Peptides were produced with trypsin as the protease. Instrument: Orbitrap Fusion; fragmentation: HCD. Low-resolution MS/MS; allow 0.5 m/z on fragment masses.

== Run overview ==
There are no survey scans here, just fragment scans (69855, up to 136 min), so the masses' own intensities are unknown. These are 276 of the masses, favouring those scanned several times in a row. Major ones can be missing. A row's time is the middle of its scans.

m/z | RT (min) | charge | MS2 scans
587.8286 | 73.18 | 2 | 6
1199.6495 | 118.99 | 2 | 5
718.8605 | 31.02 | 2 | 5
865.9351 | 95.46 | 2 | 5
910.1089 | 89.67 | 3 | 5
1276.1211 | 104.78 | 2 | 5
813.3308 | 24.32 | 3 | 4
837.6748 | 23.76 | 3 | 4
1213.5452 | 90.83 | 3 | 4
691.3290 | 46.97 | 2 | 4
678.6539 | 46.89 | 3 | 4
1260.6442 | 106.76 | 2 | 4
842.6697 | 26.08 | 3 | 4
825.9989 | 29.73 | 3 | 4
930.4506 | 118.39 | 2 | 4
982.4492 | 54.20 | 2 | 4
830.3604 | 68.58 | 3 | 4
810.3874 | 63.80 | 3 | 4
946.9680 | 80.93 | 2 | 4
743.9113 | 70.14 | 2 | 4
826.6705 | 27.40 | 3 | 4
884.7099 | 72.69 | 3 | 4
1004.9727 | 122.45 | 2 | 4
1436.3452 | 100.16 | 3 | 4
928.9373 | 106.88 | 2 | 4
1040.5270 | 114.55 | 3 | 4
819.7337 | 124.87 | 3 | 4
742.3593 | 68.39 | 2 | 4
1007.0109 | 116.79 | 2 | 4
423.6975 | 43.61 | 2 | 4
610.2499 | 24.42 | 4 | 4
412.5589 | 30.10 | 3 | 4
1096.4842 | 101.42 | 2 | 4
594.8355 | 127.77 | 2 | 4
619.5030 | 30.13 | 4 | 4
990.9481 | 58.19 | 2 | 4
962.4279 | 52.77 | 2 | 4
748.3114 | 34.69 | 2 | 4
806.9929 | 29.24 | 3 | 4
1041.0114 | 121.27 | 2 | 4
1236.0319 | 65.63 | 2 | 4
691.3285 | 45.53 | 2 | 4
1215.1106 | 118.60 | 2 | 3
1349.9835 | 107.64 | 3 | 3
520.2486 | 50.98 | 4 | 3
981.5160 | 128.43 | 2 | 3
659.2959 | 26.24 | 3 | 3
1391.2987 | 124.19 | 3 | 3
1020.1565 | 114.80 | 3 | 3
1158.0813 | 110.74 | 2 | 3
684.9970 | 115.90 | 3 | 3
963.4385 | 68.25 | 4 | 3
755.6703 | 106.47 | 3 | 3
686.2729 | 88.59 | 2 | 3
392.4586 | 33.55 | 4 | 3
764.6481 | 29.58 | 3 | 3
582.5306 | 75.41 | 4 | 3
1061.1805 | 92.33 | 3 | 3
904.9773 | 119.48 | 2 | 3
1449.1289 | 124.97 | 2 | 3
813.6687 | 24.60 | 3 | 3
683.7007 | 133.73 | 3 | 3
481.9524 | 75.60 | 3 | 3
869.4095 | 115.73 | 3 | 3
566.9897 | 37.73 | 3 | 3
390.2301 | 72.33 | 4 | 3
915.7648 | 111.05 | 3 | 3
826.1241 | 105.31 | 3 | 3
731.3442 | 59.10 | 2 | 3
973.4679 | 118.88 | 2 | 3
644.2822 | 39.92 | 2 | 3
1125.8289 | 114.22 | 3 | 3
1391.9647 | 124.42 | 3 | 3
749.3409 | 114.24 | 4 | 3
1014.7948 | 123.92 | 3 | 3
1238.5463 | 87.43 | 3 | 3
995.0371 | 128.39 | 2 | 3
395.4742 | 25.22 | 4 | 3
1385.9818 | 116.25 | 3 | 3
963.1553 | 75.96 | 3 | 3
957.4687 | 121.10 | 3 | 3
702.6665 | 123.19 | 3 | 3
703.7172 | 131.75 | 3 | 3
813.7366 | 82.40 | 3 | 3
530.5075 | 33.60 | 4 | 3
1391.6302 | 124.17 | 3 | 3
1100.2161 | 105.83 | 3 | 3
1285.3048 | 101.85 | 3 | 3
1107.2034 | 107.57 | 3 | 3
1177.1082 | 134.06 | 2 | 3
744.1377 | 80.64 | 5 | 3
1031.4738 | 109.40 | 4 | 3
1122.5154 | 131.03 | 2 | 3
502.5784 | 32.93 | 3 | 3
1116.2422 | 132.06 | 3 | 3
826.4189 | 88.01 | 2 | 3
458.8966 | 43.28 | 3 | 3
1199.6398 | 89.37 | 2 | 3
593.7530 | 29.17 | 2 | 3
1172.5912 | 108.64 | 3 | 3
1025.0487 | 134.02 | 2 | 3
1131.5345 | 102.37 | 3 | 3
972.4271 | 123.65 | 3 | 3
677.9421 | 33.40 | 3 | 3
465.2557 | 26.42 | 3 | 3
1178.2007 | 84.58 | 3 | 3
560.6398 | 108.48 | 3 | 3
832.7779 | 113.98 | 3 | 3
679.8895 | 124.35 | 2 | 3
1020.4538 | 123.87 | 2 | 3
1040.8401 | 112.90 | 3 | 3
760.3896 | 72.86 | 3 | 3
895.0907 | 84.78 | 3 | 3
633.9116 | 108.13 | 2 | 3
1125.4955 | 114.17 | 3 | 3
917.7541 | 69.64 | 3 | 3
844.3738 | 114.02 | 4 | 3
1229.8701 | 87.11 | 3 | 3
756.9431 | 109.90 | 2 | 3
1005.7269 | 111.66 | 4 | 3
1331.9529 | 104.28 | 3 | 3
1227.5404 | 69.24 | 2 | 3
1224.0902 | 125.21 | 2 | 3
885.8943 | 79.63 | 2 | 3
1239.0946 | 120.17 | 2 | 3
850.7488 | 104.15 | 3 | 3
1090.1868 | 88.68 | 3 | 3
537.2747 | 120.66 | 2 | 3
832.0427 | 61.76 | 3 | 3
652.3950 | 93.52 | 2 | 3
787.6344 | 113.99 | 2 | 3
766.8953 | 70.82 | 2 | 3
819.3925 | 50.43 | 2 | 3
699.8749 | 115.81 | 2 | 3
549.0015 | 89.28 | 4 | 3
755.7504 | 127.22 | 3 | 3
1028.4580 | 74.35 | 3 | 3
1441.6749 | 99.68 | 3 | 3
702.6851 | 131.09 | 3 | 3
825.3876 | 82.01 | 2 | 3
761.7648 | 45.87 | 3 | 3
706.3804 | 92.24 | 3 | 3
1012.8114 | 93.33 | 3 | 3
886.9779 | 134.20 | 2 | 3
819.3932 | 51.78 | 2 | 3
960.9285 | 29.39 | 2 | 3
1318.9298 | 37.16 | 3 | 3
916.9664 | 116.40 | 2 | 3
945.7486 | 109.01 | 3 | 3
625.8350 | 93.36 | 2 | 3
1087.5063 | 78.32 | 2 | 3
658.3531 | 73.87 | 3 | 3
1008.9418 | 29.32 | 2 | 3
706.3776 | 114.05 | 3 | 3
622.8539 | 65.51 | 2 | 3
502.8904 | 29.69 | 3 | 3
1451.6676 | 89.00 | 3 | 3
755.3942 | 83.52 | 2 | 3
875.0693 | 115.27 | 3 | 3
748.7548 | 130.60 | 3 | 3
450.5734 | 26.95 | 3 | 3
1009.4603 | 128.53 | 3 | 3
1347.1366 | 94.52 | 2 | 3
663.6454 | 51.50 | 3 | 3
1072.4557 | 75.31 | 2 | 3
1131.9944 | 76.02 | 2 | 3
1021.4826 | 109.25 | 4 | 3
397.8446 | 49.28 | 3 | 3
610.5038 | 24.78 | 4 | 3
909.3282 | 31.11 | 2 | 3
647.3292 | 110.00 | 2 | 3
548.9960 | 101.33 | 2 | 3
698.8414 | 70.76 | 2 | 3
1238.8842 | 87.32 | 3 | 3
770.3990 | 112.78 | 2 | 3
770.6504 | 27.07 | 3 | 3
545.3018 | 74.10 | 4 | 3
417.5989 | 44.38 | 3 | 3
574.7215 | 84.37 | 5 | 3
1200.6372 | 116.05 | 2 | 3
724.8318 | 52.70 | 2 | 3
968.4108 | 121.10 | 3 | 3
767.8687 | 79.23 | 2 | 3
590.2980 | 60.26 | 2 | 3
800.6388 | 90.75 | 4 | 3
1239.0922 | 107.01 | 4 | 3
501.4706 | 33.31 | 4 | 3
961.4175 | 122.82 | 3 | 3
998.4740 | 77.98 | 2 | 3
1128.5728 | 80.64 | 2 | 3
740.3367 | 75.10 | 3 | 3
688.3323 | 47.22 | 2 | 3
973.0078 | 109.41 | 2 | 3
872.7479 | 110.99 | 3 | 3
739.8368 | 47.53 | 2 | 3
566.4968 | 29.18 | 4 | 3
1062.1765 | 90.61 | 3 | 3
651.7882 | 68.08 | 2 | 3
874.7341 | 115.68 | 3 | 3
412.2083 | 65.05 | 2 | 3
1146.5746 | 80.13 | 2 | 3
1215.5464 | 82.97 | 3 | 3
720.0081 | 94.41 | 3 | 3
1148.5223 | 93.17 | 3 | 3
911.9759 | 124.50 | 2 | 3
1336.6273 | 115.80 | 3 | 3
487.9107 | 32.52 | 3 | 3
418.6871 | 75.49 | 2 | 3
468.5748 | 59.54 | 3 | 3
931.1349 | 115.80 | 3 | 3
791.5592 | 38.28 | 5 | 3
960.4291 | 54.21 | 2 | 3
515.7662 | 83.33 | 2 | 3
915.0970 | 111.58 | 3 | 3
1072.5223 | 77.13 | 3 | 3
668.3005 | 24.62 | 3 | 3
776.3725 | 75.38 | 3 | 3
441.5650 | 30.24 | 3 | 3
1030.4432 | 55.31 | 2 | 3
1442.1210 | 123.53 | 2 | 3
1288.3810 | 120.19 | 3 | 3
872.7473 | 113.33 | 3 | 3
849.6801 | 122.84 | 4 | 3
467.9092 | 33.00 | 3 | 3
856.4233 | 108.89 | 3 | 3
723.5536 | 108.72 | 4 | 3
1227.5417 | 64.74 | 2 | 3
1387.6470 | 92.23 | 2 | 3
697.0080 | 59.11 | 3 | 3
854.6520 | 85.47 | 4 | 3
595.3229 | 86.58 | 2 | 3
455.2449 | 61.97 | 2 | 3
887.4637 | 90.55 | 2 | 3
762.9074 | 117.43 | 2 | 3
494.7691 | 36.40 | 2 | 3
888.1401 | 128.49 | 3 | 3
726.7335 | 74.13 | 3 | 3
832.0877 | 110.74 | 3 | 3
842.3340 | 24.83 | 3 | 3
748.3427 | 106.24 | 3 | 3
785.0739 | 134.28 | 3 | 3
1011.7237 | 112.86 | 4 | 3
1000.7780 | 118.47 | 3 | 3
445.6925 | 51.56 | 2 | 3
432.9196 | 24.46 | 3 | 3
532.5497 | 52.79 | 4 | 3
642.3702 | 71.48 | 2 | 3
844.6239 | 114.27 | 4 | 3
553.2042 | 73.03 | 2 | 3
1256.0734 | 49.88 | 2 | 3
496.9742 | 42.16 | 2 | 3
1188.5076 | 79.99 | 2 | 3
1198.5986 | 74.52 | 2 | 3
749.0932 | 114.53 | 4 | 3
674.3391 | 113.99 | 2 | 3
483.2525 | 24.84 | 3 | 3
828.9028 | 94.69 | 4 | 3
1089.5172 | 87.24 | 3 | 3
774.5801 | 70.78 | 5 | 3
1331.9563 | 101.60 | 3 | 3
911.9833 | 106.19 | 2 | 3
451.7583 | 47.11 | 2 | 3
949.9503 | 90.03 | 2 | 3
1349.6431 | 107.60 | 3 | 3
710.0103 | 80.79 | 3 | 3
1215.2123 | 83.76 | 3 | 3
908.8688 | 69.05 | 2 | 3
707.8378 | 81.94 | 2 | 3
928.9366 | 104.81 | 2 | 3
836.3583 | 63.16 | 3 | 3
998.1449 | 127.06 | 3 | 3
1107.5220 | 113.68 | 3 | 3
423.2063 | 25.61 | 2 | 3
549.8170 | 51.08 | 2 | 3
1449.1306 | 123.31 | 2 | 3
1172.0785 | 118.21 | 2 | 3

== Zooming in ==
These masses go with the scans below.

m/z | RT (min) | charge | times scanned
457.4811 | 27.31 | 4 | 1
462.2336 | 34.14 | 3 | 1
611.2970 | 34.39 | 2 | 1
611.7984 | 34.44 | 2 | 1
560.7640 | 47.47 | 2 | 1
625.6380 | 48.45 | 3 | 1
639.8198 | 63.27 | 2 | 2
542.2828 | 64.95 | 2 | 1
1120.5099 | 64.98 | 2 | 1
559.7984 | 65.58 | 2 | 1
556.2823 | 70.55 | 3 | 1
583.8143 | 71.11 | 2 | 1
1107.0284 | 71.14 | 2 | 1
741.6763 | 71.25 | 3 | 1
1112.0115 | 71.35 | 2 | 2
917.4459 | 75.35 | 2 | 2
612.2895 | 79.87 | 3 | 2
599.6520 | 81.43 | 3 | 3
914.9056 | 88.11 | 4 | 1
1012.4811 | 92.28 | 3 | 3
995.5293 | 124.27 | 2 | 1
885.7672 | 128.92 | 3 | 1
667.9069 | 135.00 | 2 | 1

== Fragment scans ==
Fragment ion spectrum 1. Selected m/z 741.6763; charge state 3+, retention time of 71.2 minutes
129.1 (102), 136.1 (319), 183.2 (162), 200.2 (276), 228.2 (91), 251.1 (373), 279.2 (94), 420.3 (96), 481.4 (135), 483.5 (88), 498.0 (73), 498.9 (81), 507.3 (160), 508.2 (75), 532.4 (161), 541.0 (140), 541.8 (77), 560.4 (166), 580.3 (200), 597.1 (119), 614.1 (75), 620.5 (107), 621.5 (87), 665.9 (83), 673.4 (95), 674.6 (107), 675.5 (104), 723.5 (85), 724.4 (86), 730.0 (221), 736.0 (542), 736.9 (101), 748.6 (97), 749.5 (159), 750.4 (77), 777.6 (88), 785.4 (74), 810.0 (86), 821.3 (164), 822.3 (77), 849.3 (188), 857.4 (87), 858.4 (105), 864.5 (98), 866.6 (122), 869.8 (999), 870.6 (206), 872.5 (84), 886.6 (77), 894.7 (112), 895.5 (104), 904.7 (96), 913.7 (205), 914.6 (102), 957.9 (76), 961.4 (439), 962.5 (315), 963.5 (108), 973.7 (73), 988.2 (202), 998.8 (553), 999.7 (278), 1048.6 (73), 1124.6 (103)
Fragment ions:
420.3 y4
507.3 y5
620.5 y6
749.5 y7
864.5 y8
961.4 y9
481.4 y9++
1124.6 y10
849.3 y15++
913.7 y16++
998.8 y18++
228.2 b2
857.4 b8-H2O
858.4 b8-NH3
200.2 a2
736.0 prec-H2O+++
136.1 imm Y
750.4 y7 isotope
962.5 y9 isotope
Peptide: QVGLENYAHSYPDELSGGMR (99%)

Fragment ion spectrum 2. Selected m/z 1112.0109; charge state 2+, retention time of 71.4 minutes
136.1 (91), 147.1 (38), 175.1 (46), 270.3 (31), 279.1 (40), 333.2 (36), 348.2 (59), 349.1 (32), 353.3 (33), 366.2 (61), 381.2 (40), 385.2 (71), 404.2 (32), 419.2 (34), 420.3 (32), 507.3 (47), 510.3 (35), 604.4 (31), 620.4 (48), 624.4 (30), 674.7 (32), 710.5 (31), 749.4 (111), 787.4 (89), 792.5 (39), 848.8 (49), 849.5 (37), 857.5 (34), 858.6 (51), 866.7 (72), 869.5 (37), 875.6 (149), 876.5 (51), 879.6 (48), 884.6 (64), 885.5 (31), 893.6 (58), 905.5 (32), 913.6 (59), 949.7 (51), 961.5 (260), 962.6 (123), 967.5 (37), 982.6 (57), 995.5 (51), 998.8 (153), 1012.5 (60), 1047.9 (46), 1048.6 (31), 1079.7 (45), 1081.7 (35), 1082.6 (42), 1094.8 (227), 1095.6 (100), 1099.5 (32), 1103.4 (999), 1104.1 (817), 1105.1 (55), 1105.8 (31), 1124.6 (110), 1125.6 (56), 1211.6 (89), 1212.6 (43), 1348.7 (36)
The same neutral mass as scan 1, in a different charge state and at about the same time. Shared peaks include scan 1's y4, y5, y6, y7, y9, y10, y16++ and y18++.
Fragment ions:
175.1 y1
420.3 y4
507.3 y5
620.4 y6
749.4 y7
961.5 y9
1124.6 y10
1211.6 y11
1348.7 y12
710.5 y13++
913.6 y16++
998.8 y18++
875.6 b8
1012.5 b9
1099.5 b10
381.2 b4-NH3
510.3 b5-NH3
624.4 b6-NH3
787.4 b7-NH3
857.5 b8-H2O
858.6 b8-NH3
995.5 b9-NH3
1081.7 b10-H2O
1082.6 b10-NH3
1103.4 prec-H2O++
136.1 imm Y
876.5 b8 isotope
962.6 y9 isotope
1125.6 y10 isotope
1212.6 y11 isotope
Peptide: QVGLENYAHSYPDELSGGMR (99%)

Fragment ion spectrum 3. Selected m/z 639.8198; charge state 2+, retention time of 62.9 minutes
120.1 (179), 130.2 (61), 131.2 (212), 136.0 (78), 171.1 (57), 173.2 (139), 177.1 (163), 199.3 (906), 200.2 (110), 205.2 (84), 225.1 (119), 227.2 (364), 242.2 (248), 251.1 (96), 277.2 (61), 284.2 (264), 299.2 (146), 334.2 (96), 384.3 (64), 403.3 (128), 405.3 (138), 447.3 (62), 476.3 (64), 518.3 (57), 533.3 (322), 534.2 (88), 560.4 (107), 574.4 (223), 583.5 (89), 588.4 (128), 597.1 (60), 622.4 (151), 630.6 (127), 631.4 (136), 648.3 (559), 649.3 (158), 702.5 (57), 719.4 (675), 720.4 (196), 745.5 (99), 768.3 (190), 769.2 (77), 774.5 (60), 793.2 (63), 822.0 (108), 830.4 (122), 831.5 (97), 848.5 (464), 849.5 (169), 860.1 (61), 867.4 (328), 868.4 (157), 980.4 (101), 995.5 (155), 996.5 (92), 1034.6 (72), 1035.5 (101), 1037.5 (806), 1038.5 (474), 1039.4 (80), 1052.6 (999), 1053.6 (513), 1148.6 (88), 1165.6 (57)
Fragment ions:
405.3 y4
476.3 y5
533.3 y6
648.3 y7
719.4 y8
848.5 y9
995.5 y10
1052.6 y11
1165.6 y12
583.5 y12++
227.2 b2
284.2 b3
560.4 b5
130.2 y1-NH3
702.5 y8-NH3
830.4 y9-H2O
1034.6 y11-H2O
1035.5 y11-NH3
1148.6 y12-NH3
199.3 a2
403.3 a4
120.1 imm F
534.2 y6 isotope
649.3 y7 isotope
720.4 y8 isotope
849.5 y9 isotope
996.5 y10 isotope
1053.6 y11 isotope
Peptide: LLGFEAN[+0.9840]GANGSK (95%)

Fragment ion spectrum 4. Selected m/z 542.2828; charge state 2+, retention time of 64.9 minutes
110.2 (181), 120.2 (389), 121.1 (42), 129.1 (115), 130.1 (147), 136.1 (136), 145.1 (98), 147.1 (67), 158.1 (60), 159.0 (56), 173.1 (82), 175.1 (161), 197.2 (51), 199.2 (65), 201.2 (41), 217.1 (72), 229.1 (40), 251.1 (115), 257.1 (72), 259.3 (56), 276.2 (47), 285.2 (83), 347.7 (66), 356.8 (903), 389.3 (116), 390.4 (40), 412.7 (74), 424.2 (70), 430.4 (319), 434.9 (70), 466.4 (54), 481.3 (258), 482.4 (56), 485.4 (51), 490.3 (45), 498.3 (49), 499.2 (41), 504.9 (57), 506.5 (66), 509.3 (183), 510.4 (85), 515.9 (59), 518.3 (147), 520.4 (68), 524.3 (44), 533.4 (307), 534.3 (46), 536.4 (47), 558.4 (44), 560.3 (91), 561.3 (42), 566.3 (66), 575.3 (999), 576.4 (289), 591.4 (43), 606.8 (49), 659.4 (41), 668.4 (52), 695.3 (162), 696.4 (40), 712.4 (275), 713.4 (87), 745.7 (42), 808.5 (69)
Fragment ions:
175.1 y1
276.2 y2
389.3 y3
518.3 y4
575.3 y5
712.4 y6
356.8 y6++
430.4 y7++
509.3 b4
566.3 b5
695.3 b6
808.5 b7
158.1 y1-NH3
259.3 y2-NH3
558.4 y5-NH3
197.2 a2
481.3 a4
533.4 prec-H2O++
110.2 imm H
120.2 imm F
390.4 y3 isotope
510.4 b4 isotope
576.4 y5 isotope
696.4 b6 isotope
713.4 y6 isotope
Peptide: [-17.0265]-QLFHGELTR (99%)

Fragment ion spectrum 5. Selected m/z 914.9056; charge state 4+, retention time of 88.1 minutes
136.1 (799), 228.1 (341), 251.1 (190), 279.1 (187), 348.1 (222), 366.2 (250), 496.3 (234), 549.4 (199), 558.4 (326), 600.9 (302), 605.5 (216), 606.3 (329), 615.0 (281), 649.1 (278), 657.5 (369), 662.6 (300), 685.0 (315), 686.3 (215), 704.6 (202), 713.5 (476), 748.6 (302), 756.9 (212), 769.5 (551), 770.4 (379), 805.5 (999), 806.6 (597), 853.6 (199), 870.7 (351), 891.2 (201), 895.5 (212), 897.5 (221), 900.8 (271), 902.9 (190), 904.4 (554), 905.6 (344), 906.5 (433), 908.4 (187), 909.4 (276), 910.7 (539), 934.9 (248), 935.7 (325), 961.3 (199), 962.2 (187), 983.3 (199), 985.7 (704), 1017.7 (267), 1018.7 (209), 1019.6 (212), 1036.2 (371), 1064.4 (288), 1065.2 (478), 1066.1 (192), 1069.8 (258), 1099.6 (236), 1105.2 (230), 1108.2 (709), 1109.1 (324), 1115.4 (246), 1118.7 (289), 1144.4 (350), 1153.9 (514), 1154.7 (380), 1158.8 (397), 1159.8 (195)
Fragment ions: no ion series assigned
Peptide: no confident match

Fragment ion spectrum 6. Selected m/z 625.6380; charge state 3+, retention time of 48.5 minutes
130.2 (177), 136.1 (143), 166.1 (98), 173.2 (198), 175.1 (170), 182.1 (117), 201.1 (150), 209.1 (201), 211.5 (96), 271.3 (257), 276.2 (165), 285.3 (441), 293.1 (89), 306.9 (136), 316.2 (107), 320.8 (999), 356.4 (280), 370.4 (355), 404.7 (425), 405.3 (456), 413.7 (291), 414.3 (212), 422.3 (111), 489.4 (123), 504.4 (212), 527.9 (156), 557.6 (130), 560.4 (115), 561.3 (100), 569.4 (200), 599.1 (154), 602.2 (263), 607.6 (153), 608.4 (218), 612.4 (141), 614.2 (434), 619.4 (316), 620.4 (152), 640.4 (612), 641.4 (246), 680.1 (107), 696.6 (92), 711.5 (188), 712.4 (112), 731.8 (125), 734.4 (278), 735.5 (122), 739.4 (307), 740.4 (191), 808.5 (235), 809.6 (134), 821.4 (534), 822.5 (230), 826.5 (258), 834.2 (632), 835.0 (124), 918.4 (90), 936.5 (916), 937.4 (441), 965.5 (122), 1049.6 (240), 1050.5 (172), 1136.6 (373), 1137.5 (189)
Fragment ions:
175.1 y1
276.2 y2
405.3 y3
504.4 y4
619.4 y5
734.4 y6
821.4 y7
936.5 y8
1049.6 y9
1136.6 y10
422.3 b4
569.4 b5
285.3 b5++
640.4 b6
320.8 b6++
739.4 b7
370.4 b7++
826.5 b8
527.9 b10++
808.5 b8-H2O
612.4 a6
711.5 a7
620.4 y5 isotope
641.4 b6 isotope
735.5 y6 isotope
740.4 b7 isotope
809.6 b8-H2O isotope
822.5 y7 isotope
937.4 y8 isotope
1050.5 y9 isotope
1137.5 y10 isotope
Peptide: RAHGFAVSLDSDDVETR (99%)

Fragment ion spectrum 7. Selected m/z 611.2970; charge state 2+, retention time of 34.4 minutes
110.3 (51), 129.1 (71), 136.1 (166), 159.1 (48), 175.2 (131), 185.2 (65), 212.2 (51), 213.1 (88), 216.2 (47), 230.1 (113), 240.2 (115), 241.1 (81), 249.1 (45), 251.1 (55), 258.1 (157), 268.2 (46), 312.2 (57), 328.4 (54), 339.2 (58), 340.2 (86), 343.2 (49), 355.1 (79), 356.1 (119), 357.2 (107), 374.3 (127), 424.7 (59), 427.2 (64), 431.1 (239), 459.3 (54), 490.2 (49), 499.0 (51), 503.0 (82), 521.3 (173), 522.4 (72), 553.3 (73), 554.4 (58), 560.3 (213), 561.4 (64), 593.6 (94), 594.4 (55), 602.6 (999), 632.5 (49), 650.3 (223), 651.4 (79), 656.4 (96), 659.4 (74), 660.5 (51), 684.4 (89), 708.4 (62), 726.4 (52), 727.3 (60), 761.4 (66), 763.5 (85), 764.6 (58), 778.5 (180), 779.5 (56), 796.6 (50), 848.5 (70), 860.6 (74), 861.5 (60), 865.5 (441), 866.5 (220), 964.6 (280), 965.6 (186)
Fragment ions:
175.2 y1
374.3 y3
521.3 y4
650.3 y5
778.5 y6
865.5 y7
964.6 y8
258.1 b2
761.4 y6-NH3
240.2 b2-H2O
339.2 b3-H2O
340.2 b3-NH3
427.2 b4-NH3
684.4 b6-NH3
230.1 a2
602.6 prec-H2O++
522.4 y4 isotope
651.4 y5 isotope
779.5 y6 isotope
866.5 y7 isotope
965.6 y8 isotope
Peptide: QEVSQEFAQR (99%)

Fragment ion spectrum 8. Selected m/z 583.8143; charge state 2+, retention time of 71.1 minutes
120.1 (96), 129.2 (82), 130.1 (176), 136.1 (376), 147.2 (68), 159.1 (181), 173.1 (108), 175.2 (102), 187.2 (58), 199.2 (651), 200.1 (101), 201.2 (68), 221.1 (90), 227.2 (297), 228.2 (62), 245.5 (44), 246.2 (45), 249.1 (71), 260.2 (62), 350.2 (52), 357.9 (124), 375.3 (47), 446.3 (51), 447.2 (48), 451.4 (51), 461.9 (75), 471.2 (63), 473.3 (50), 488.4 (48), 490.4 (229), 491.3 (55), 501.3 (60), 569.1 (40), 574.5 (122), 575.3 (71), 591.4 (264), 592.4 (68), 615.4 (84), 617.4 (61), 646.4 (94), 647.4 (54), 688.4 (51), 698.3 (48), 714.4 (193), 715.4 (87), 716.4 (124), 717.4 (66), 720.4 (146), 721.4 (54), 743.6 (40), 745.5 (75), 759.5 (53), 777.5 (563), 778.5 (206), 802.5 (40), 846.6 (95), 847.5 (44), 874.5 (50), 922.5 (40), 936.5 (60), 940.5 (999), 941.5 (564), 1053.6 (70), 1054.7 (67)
Fragment ions:
175.2 y1
246.2 y2
490.4 y4
591.4 y5
720.4 y6
777.5 y7
940.5 y8
1053.6 y9
227.2 b2
375.3 y3-H2O
473.3 y4-NH3
759.5 y7-H2O
922.5 y8-H2O
199.2 a2
120.1 imm F
136.1 imm Y
491.3 y4 isotope
592.4 y5 isotope
721.4 y6 isotope
778.5 y7 isotope
941.5 y8 isotope
Peptide: LLYGETPFAR (99%)

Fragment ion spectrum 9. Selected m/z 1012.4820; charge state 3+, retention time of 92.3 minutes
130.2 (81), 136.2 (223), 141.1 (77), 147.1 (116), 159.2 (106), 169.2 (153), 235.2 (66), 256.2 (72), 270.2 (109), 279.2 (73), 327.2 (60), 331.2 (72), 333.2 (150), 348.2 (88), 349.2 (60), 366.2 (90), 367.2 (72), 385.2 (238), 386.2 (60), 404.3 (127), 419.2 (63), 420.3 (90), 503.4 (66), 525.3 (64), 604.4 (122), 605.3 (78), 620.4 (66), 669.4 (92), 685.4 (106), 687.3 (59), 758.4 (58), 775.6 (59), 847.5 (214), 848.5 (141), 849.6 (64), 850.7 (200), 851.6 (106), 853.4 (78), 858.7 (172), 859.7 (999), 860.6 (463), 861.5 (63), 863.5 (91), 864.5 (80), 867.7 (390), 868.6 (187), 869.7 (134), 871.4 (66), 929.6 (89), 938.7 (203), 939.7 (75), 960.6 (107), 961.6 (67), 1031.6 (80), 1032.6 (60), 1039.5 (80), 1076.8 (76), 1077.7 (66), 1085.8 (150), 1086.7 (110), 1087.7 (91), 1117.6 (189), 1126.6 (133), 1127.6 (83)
Fragment ions: no ion series assigned
Peptide: none found

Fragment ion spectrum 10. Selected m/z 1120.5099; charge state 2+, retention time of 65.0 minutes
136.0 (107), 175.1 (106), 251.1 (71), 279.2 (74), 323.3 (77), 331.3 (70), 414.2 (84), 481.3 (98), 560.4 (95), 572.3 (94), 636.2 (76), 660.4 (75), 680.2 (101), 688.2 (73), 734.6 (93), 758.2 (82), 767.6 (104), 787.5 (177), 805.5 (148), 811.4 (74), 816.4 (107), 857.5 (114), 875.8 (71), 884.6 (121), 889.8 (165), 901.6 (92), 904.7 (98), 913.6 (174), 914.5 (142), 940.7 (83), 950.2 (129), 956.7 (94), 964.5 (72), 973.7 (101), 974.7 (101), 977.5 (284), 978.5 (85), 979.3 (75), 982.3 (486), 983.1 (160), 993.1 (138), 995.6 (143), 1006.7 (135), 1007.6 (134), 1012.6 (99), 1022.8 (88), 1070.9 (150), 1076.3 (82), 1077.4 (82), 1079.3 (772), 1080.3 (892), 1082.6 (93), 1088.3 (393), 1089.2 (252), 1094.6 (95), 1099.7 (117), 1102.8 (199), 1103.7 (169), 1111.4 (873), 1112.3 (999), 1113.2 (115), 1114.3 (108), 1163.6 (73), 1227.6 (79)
Fragment ions:
175.1 y1
636.2 y6
977.5 y9
1227.6 y11
1006.7 y18++
1012.6 b9
787.5 b7-NH3
857.5 b8-H2O
995.6 b9-NH3
1082.6 b10-NH3
1111.4 prec-H2O++
136.0 imm Y
978.5 y9 isotope
Peptide: QVGLENYAHSYPDELSGGM[+15.9949]R picked at isotope +1 (45%)

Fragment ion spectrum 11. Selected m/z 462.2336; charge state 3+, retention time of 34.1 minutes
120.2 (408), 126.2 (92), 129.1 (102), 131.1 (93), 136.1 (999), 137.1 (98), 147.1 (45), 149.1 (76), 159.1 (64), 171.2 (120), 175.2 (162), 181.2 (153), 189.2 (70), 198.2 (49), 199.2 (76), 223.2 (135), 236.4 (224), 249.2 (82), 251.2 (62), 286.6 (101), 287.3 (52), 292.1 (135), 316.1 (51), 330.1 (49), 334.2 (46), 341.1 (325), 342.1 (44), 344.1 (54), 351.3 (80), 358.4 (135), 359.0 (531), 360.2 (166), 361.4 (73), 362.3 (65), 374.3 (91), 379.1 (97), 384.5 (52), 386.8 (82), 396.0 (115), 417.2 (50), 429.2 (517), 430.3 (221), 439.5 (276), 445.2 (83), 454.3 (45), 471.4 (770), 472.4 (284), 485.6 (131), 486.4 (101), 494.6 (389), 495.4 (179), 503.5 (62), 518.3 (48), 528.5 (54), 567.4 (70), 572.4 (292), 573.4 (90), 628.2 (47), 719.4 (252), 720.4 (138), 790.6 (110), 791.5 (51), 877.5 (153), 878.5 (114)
Fragment ions:
175.2 y1
374.3 y3
471.4 y4
236.4 y4++
572.4 y5
719.4 y6
790.6 y7
396.0 y7++
877.5 y8
439.5 y8++
503.5 y9++
454.3 y4-NH3
351.3 y6-H2O++
386.8 y7-H2O++
199.2 b2-H2O
189.2 a2
120.2 imm F
136.1 imm Y
472.4 y4 isotope
573.4 y5 isotope
720.4 y6 isotope
791.5 y7 isotope
Peptide: ESYQSAFTPAKR (99%)

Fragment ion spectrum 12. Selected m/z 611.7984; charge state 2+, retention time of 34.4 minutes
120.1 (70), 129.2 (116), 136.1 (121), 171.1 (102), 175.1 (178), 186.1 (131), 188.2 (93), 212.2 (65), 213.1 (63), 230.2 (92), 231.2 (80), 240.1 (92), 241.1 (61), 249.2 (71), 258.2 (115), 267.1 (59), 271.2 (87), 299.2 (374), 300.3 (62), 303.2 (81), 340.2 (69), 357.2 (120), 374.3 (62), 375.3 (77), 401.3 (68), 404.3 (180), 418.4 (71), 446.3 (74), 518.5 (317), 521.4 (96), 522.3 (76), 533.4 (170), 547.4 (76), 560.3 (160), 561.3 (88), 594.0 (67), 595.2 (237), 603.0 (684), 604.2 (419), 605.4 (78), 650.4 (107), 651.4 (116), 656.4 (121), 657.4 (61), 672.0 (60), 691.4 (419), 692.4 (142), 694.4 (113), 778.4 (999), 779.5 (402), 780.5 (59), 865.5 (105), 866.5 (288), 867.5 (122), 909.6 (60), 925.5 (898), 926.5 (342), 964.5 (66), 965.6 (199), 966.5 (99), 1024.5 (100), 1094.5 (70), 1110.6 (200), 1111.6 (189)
Fragment ions:
175.1 y1
303.2 y2
374.3 y3
521.4 y4
650.4 y5
778.4 y6
865.5 y7
964.5 y8
547.4 y9++
258.2 b2
357.2 b3
240.1 b2-H2O
340.2 b3-NH3
230.2 a2
120.1 imm F
779.5 y6 isotope
Peptide: QEVSQEFAQR picked at isotope +1 (99%)

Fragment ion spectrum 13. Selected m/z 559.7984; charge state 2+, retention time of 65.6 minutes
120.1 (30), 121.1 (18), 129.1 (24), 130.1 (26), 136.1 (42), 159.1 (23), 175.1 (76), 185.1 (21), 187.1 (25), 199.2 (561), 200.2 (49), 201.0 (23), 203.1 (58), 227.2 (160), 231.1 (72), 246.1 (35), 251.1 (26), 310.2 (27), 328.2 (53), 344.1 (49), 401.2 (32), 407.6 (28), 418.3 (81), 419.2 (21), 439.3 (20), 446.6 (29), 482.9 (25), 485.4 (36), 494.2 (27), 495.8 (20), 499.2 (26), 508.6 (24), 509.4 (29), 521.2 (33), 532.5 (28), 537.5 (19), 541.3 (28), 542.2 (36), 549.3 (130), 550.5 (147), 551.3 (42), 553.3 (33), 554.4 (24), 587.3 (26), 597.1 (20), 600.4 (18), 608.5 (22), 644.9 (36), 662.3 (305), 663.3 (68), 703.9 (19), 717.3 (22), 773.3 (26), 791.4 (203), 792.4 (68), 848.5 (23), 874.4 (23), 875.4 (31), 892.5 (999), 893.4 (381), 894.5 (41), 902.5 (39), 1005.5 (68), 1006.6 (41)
Fragment ions:
175.1 y1
418.3 y3
549.3 y4
662.3 y5
791.4 y6
892.5 y7
1005.5 y8
227.2 b2
328.2 b3
401.2 y3-NH3
773.3 y6-H2O
874.4 y7-H2O
875.4 y7-NH3
310.2 b3-H2O
439.3 b4-H2O
199.2 a2
550.5 prec-H2O++
419.2 y3 isotope
663.3 y5 isotope
792.4 y6 isotope
893.4 y7 isotope
1006.6 y8 isotope
Peptide: LITELMNER (99%)

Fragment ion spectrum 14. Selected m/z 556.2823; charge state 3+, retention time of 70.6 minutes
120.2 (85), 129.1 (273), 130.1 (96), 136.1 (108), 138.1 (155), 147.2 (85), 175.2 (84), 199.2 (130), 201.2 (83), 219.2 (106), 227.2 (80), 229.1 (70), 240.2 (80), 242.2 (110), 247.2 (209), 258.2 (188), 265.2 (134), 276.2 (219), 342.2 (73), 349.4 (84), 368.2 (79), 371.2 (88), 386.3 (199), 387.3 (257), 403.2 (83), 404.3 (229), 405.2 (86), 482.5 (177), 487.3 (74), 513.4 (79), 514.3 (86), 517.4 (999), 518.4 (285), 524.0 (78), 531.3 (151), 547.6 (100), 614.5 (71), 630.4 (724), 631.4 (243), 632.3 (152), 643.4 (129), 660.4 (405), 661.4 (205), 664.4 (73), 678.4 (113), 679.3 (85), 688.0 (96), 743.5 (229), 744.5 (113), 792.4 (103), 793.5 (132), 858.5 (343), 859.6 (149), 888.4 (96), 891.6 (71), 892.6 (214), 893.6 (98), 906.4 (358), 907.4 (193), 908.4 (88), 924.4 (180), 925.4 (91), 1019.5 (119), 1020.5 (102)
Fragment ions:
147.2 y1
276.2 y2
404.3 y3
517.4 y4
630.4 y5
743.5 y6
858.5 y7
513.4 y12+++
678.4 b5
924.4 b7
129.1 y1-H2O
258.2 y2-H2O
386.3 y3-H2O
403.2 b3-H2O
531.3 b4-H2O
660.4 b5-H2O
906.4 b7-H2O
265.2 a2
136.1 imm Y
518.4 y4 isotope
631.4 y5 isotope
744.5 y6 isotope
859.6 y7 isotope
907.4 b7-H2O isotope
925.4 b7 isotope
Peptide: EYKQEMDLLLQEK (99%)

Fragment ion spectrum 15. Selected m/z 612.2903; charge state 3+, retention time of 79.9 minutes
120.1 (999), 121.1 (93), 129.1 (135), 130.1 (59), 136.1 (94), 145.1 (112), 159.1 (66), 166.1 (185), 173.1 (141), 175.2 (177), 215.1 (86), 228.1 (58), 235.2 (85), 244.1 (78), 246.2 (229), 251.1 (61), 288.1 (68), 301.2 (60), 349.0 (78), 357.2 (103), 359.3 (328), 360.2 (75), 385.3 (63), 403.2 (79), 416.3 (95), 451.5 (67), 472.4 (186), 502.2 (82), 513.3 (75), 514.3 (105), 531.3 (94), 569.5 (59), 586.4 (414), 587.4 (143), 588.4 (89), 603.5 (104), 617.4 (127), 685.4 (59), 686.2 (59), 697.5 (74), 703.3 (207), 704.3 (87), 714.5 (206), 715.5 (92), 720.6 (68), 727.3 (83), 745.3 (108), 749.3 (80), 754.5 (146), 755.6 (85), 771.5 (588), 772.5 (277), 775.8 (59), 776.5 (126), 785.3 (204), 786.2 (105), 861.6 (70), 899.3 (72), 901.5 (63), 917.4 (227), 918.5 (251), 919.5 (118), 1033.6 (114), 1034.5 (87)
Fragment ions:
175.2 y1
246.2 y2
359.3 y3
472.4 y4
586.4 y5
714.5 y6
771.5 y7
918.5 y8
1033.6 y9
173.1 b2
301.2 b3
416.3 b4
531.3 b5
703.3 b7
917.4 b9
228.1 y2-H2O
697.5 y6-NH3
754.5 y7-NH3
514.3 b5-NH3
685.4 b7-H2O
785.3 b8-NH3
899.3 b9-H2O
145.1 a2
120.1 imm F
360.2 y3 isotope
587.4 y5 isotope
704.3 b7 isotope
715.5 y6 isotope
755.6 y7-NH3 isotope
772.5 y7 isotope
786.2 b8-NH3 isotope
919.5 y8 isotope
1034.5 y9 isotope
Peptide: TAQDN[+0.9840]GDVDFGQNLIAR (98%)

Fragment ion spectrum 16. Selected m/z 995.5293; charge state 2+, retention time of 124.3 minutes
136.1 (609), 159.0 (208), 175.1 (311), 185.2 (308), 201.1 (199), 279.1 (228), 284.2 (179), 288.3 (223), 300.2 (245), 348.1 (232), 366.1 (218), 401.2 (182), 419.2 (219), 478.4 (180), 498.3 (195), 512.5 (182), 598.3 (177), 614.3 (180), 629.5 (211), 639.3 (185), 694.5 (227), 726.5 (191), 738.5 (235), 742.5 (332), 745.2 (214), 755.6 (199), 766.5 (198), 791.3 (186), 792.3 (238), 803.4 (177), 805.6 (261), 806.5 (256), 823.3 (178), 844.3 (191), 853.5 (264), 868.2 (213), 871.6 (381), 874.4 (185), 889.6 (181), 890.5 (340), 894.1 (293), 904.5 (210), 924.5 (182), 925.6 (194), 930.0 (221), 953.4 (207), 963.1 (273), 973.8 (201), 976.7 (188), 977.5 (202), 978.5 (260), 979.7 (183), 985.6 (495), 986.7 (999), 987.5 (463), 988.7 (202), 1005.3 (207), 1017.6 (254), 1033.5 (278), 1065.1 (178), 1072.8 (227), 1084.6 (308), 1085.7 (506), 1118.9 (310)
Fragment ions:
175.1 y1
288.3 y2
401.2 y3
629.5 y5
742.5 y6
871.6 y7
985.6 y8
1084.6 y9
889.6 y15++
300.2 b3
185.2 a2
977.5 a9
498.3 b5-H2O or y4-H2O
986.7 prec-H2O++
Peptide: VLSESDFQVNQ[+0.9840]LLDILR (50%); alternatively VLSESDFQVN[+0.9840]QLLDILR (45%)

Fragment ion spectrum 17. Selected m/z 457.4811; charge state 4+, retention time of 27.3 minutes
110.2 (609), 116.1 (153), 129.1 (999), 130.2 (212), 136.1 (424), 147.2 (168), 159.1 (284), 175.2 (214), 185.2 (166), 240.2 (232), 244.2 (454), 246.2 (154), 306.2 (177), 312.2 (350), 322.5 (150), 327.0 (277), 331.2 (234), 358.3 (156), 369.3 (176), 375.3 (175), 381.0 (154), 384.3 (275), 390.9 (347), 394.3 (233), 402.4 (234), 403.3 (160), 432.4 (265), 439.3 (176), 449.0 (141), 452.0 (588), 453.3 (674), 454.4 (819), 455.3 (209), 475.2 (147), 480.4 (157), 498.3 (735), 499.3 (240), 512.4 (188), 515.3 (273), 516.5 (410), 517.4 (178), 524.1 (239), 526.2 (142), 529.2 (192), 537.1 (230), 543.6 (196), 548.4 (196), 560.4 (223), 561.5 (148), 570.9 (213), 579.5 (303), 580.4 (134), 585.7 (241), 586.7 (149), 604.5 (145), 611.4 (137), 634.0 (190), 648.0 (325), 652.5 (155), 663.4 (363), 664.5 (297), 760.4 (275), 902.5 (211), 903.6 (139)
Fragment ions:
147.2 y1
244.2 y2
331.2 y3
402.4 y4
515.3 y5
652.5 y6
454.4 y9++
634.0 y12++
129.1 y1-H2O
384.3 y4-H2O
240.2 b2-H2O
902.5 b7-H2O
579.5 b10-H2O++
648.0 b11-H2O++
453.3 prec-H2O++++
110.2 imm H
903.6 b7-H2O isotope
Peptide: EKFREDDPSAHLASPK (98%)

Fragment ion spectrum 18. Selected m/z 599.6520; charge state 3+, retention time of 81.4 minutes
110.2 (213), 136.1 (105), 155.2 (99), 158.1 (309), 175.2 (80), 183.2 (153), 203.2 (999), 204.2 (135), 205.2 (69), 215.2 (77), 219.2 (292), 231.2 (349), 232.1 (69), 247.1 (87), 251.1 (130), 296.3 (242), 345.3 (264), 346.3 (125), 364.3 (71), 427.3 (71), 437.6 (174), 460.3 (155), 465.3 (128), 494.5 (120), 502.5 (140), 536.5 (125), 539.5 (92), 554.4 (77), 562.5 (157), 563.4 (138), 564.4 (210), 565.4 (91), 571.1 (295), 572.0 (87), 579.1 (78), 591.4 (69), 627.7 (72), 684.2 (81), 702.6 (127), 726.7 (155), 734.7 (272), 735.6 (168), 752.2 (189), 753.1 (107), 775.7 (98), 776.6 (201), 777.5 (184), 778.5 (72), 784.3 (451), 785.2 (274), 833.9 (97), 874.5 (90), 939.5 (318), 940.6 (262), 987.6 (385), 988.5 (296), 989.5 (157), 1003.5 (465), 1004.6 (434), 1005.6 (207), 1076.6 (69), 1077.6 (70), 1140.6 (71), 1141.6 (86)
Fragment ions: no ion series assigned
Peptide: none found

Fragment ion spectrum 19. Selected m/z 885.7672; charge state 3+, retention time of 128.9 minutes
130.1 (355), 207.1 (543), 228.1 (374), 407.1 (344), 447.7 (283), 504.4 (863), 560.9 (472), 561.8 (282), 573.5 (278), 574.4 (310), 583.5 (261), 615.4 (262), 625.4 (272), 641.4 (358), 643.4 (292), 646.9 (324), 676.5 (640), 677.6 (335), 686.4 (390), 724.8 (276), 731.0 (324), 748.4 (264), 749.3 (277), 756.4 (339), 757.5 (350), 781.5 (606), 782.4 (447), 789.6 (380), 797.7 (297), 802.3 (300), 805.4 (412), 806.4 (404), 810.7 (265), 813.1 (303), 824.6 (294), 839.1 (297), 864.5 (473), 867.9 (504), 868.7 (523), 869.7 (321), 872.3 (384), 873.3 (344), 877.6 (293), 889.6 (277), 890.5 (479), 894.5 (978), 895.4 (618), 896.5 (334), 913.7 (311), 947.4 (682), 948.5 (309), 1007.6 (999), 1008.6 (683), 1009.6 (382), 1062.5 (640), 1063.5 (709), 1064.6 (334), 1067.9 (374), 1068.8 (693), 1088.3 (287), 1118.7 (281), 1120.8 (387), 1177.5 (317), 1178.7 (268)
Fragment ions:
676.5 y6
789.6 y7
890.5 y8
947.4 y9
1062.5 y10
1177.5 y11
1068.8 y19++
781.5 b7
894.5 b8
447.7 b8++
1007.6 b9
504.4 b9++
1120.8 b10
560.9 b10++
797.7 b14++
877.6 b8-NH3
677.6 y6 isotope
895.4 b8 isotope
948.5 y9 isotope
1008.6 b9 isotope
1178.7 y11 isotope
Peptide: AHPDVFNILLQVMDN[+0.9840]GTLTDNNGR (45%); alternatively AHPDVFNLLLQVMDN[+0.9840]GTLTDNNGR (45%)

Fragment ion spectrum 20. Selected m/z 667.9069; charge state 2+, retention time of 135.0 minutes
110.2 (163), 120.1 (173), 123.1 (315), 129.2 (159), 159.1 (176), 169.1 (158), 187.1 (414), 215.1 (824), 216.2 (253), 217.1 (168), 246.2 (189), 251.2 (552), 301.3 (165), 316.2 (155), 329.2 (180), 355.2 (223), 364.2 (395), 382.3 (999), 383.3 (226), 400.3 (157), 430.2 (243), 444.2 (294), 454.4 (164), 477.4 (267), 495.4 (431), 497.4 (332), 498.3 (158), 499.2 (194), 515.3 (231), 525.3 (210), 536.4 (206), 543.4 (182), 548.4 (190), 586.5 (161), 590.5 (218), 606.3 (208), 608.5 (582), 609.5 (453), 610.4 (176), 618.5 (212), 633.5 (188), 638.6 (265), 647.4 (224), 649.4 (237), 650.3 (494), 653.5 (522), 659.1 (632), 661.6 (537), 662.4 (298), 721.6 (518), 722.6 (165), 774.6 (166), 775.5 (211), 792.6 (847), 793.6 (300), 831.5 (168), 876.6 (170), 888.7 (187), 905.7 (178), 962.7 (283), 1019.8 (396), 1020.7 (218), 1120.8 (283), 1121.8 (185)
Fragment ions:
382.3 y3
495.4 y4
608.5 y5
721.6 y6
792.6 y7
905.7 y8
962.7 y9
1019.8 y10
1120.8 y11
618.5 y12++
215.1 b2
316.2 b3
430.2 b5
543.4 b6
364.2 y3-H2O
477.4 y4-H2O
590.5 y5-H2O
774.6 y7-H2O
355.2 b4-H2O
525.3 b6-H2O
187.1 a2
515.3 a6
659.1 prec-H2O++
110.2 imm H
383.3 y3 isotope
722.6 y6 isotope
793.6 y7 isotope
1020.7 y10 isotope
1121.8 y11 isotope
Peptide: VDTGGLALLLHLI (99%)

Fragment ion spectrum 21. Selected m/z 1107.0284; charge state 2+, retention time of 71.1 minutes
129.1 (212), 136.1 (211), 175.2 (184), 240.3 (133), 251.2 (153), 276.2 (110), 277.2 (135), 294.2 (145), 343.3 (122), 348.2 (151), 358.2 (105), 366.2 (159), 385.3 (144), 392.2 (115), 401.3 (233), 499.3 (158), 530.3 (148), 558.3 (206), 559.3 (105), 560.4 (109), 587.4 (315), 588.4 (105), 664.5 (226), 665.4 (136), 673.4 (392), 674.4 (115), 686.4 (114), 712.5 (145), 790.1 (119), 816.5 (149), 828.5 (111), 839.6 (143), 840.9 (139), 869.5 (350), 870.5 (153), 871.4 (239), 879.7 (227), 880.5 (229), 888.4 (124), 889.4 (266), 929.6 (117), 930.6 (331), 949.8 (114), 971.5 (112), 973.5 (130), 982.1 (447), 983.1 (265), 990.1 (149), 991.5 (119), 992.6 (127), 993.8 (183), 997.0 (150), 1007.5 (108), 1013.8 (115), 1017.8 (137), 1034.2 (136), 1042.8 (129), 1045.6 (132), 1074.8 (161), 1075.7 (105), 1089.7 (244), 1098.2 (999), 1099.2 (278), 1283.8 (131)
Fragment ions:
175.2 y1
401.3 y3
587.4 y5
816.5 y8
930.6 y9
1045.6 y10
828.5 y15++
358.2 b3
558.3 b5
673.4 b6
499.3 y4-NH3
240.3 b2-NH3
712.5 b7-H2O
530.3 a5
1098.2 prec-H2O++
136.1 imm Y
588.4 y5 isotope
674.4 b6 isotope
Peptide: KQTSLN[+0.9840]GFYQDNGGDADLLR (95%)

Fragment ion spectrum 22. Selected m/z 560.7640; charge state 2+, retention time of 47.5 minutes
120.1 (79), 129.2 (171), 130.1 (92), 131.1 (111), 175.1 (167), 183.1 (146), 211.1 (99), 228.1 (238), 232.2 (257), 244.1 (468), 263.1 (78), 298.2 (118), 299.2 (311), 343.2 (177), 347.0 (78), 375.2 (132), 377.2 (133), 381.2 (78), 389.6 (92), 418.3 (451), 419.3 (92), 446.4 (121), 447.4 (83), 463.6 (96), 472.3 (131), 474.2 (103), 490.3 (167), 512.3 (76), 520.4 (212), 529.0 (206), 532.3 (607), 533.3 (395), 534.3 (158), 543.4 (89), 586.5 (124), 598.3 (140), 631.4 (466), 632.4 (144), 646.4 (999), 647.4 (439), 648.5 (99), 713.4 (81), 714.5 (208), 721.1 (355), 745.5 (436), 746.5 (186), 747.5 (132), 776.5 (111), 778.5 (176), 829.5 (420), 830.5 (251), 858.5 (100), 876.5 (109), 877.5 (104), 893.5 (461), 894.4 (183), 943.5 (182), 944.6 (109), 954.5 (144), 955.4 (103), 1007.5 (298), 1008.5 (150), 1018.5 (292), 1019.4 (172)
Fragment ions:
175.1 y1
232.2 y2
418.3 y3
532.3 y4
631.4 y5
778.5 y6
893.5 y7
1007.5 y8
228.1 b2
343.2 b3
490.3 b4
211.1 b2-NH3
472.3 b4-H2O
419.3 y3 isotope
632.4 y5 isotope
894.4 y7 isotope
1008.5 y8 isotope
Peptide: LNDM[+15.9949]VNWGR (99%)

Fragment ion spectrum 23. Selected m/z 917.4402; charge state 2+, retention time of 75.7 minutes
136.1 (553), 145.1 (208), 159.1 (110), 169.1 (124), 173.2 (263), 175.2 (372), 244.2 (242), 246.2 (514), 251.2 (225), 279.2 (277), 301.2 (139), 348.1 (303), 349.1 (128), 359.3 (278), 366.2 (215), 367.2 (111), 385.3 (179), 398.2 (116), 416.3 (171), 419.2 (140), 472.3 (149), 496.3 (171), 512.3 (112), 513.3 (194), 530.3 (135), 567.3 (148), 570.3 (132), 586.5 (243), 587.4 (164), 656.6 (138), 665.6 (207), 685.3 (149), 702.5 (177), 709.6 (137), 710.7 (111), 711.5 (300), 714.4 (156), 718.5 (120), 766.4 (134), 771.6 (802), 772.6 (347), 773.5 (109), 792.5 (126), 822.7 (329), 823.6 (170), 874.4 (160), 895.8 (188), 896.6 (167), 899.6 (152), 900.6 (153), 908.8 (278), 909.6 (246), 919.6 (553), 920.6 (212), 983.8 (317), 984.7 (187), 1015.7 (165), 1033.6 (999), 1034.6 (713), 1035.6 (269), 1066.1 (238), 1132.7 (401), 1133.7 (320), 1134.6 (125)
Relative to scan 15, this peptide measures about 0.98 Da lighter. Recurring here: scan 15's y1, y2, y3, y4, y5, y6, y7 and y9.
Fragment ions:
175.2 y1
246.2 y2
359.3 y3
472.3 y4
586.5 y5
714.4 y6
771.6 y7
1033.6 y9
1132.7 y10
173.2 b2
301.2 b3
416.3 b4
530.3 b5
398.2 b4-H2O
512.3 b5-H2O
513.3 b5-NH3
570.3 b6-NH3
685.3 b7-NH3
145.1 a2
772.6 y7 isotope
1034.6 y9 isotope
1133.7 y10 isotope
Peptide: TAQDNGDVDFGQNLIAR (99%)

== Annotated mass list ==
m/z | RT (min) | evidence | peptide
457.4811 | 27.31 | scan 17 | EKFREDDPSAHLASPK
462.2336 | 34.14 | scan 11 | ESYQSAFTPAKR
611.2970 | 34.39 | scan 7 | QEVSQEFAQR
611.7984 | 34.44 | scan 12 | QEVSQEFAQR picked at isotope +1
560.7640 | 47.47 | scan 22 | LNDM[+15.9949]VNWGR
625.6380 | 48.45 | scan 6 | RAHGFAVSLDSDDVETR
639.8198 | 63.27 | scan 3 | LLGFEAN[+0.9840]GANGSK
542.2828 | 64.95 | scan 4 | [-17.0265]-QLFHGELTR
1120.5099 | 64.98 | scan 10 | QVGLENYAHSYPDELSGGM[+15.9949]R picked at isotope +1 (only a guess)
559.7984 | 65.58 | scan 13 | LITELMNER
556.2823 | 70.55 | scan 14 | EYKQEMDLLLQEK
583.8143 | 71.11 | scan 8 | LLYGETPFAR
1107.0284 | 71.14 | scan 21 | KQTSLN[+0.9840]GFYQDNGGDADLLR
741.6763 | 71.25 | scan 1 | QVGLENYAHSYPDELSGGMR
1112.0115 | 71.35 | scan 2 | QVGLENYAHSYPDELSGGMR
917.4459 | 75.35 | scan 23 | TAQDNGDVDFGQNLIAR
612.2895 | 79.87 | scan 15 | TAQDN[+0.9840]GDVDFGQNLIAR
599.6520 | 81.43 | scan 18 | unlabelled
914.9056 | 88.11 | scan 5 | unlabelled
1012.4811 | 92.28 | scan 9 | unlabelled
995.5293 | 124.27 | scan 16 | VLSESDFQVNQ[+0.9840]LLDILR (site uncertain)
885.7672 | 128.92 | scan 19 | AHPDVFNILLQVMDN[+0.9840]GTLTDNNGR (I or L uncertain)
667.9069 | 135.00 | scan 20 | VDTGGLALLLHLI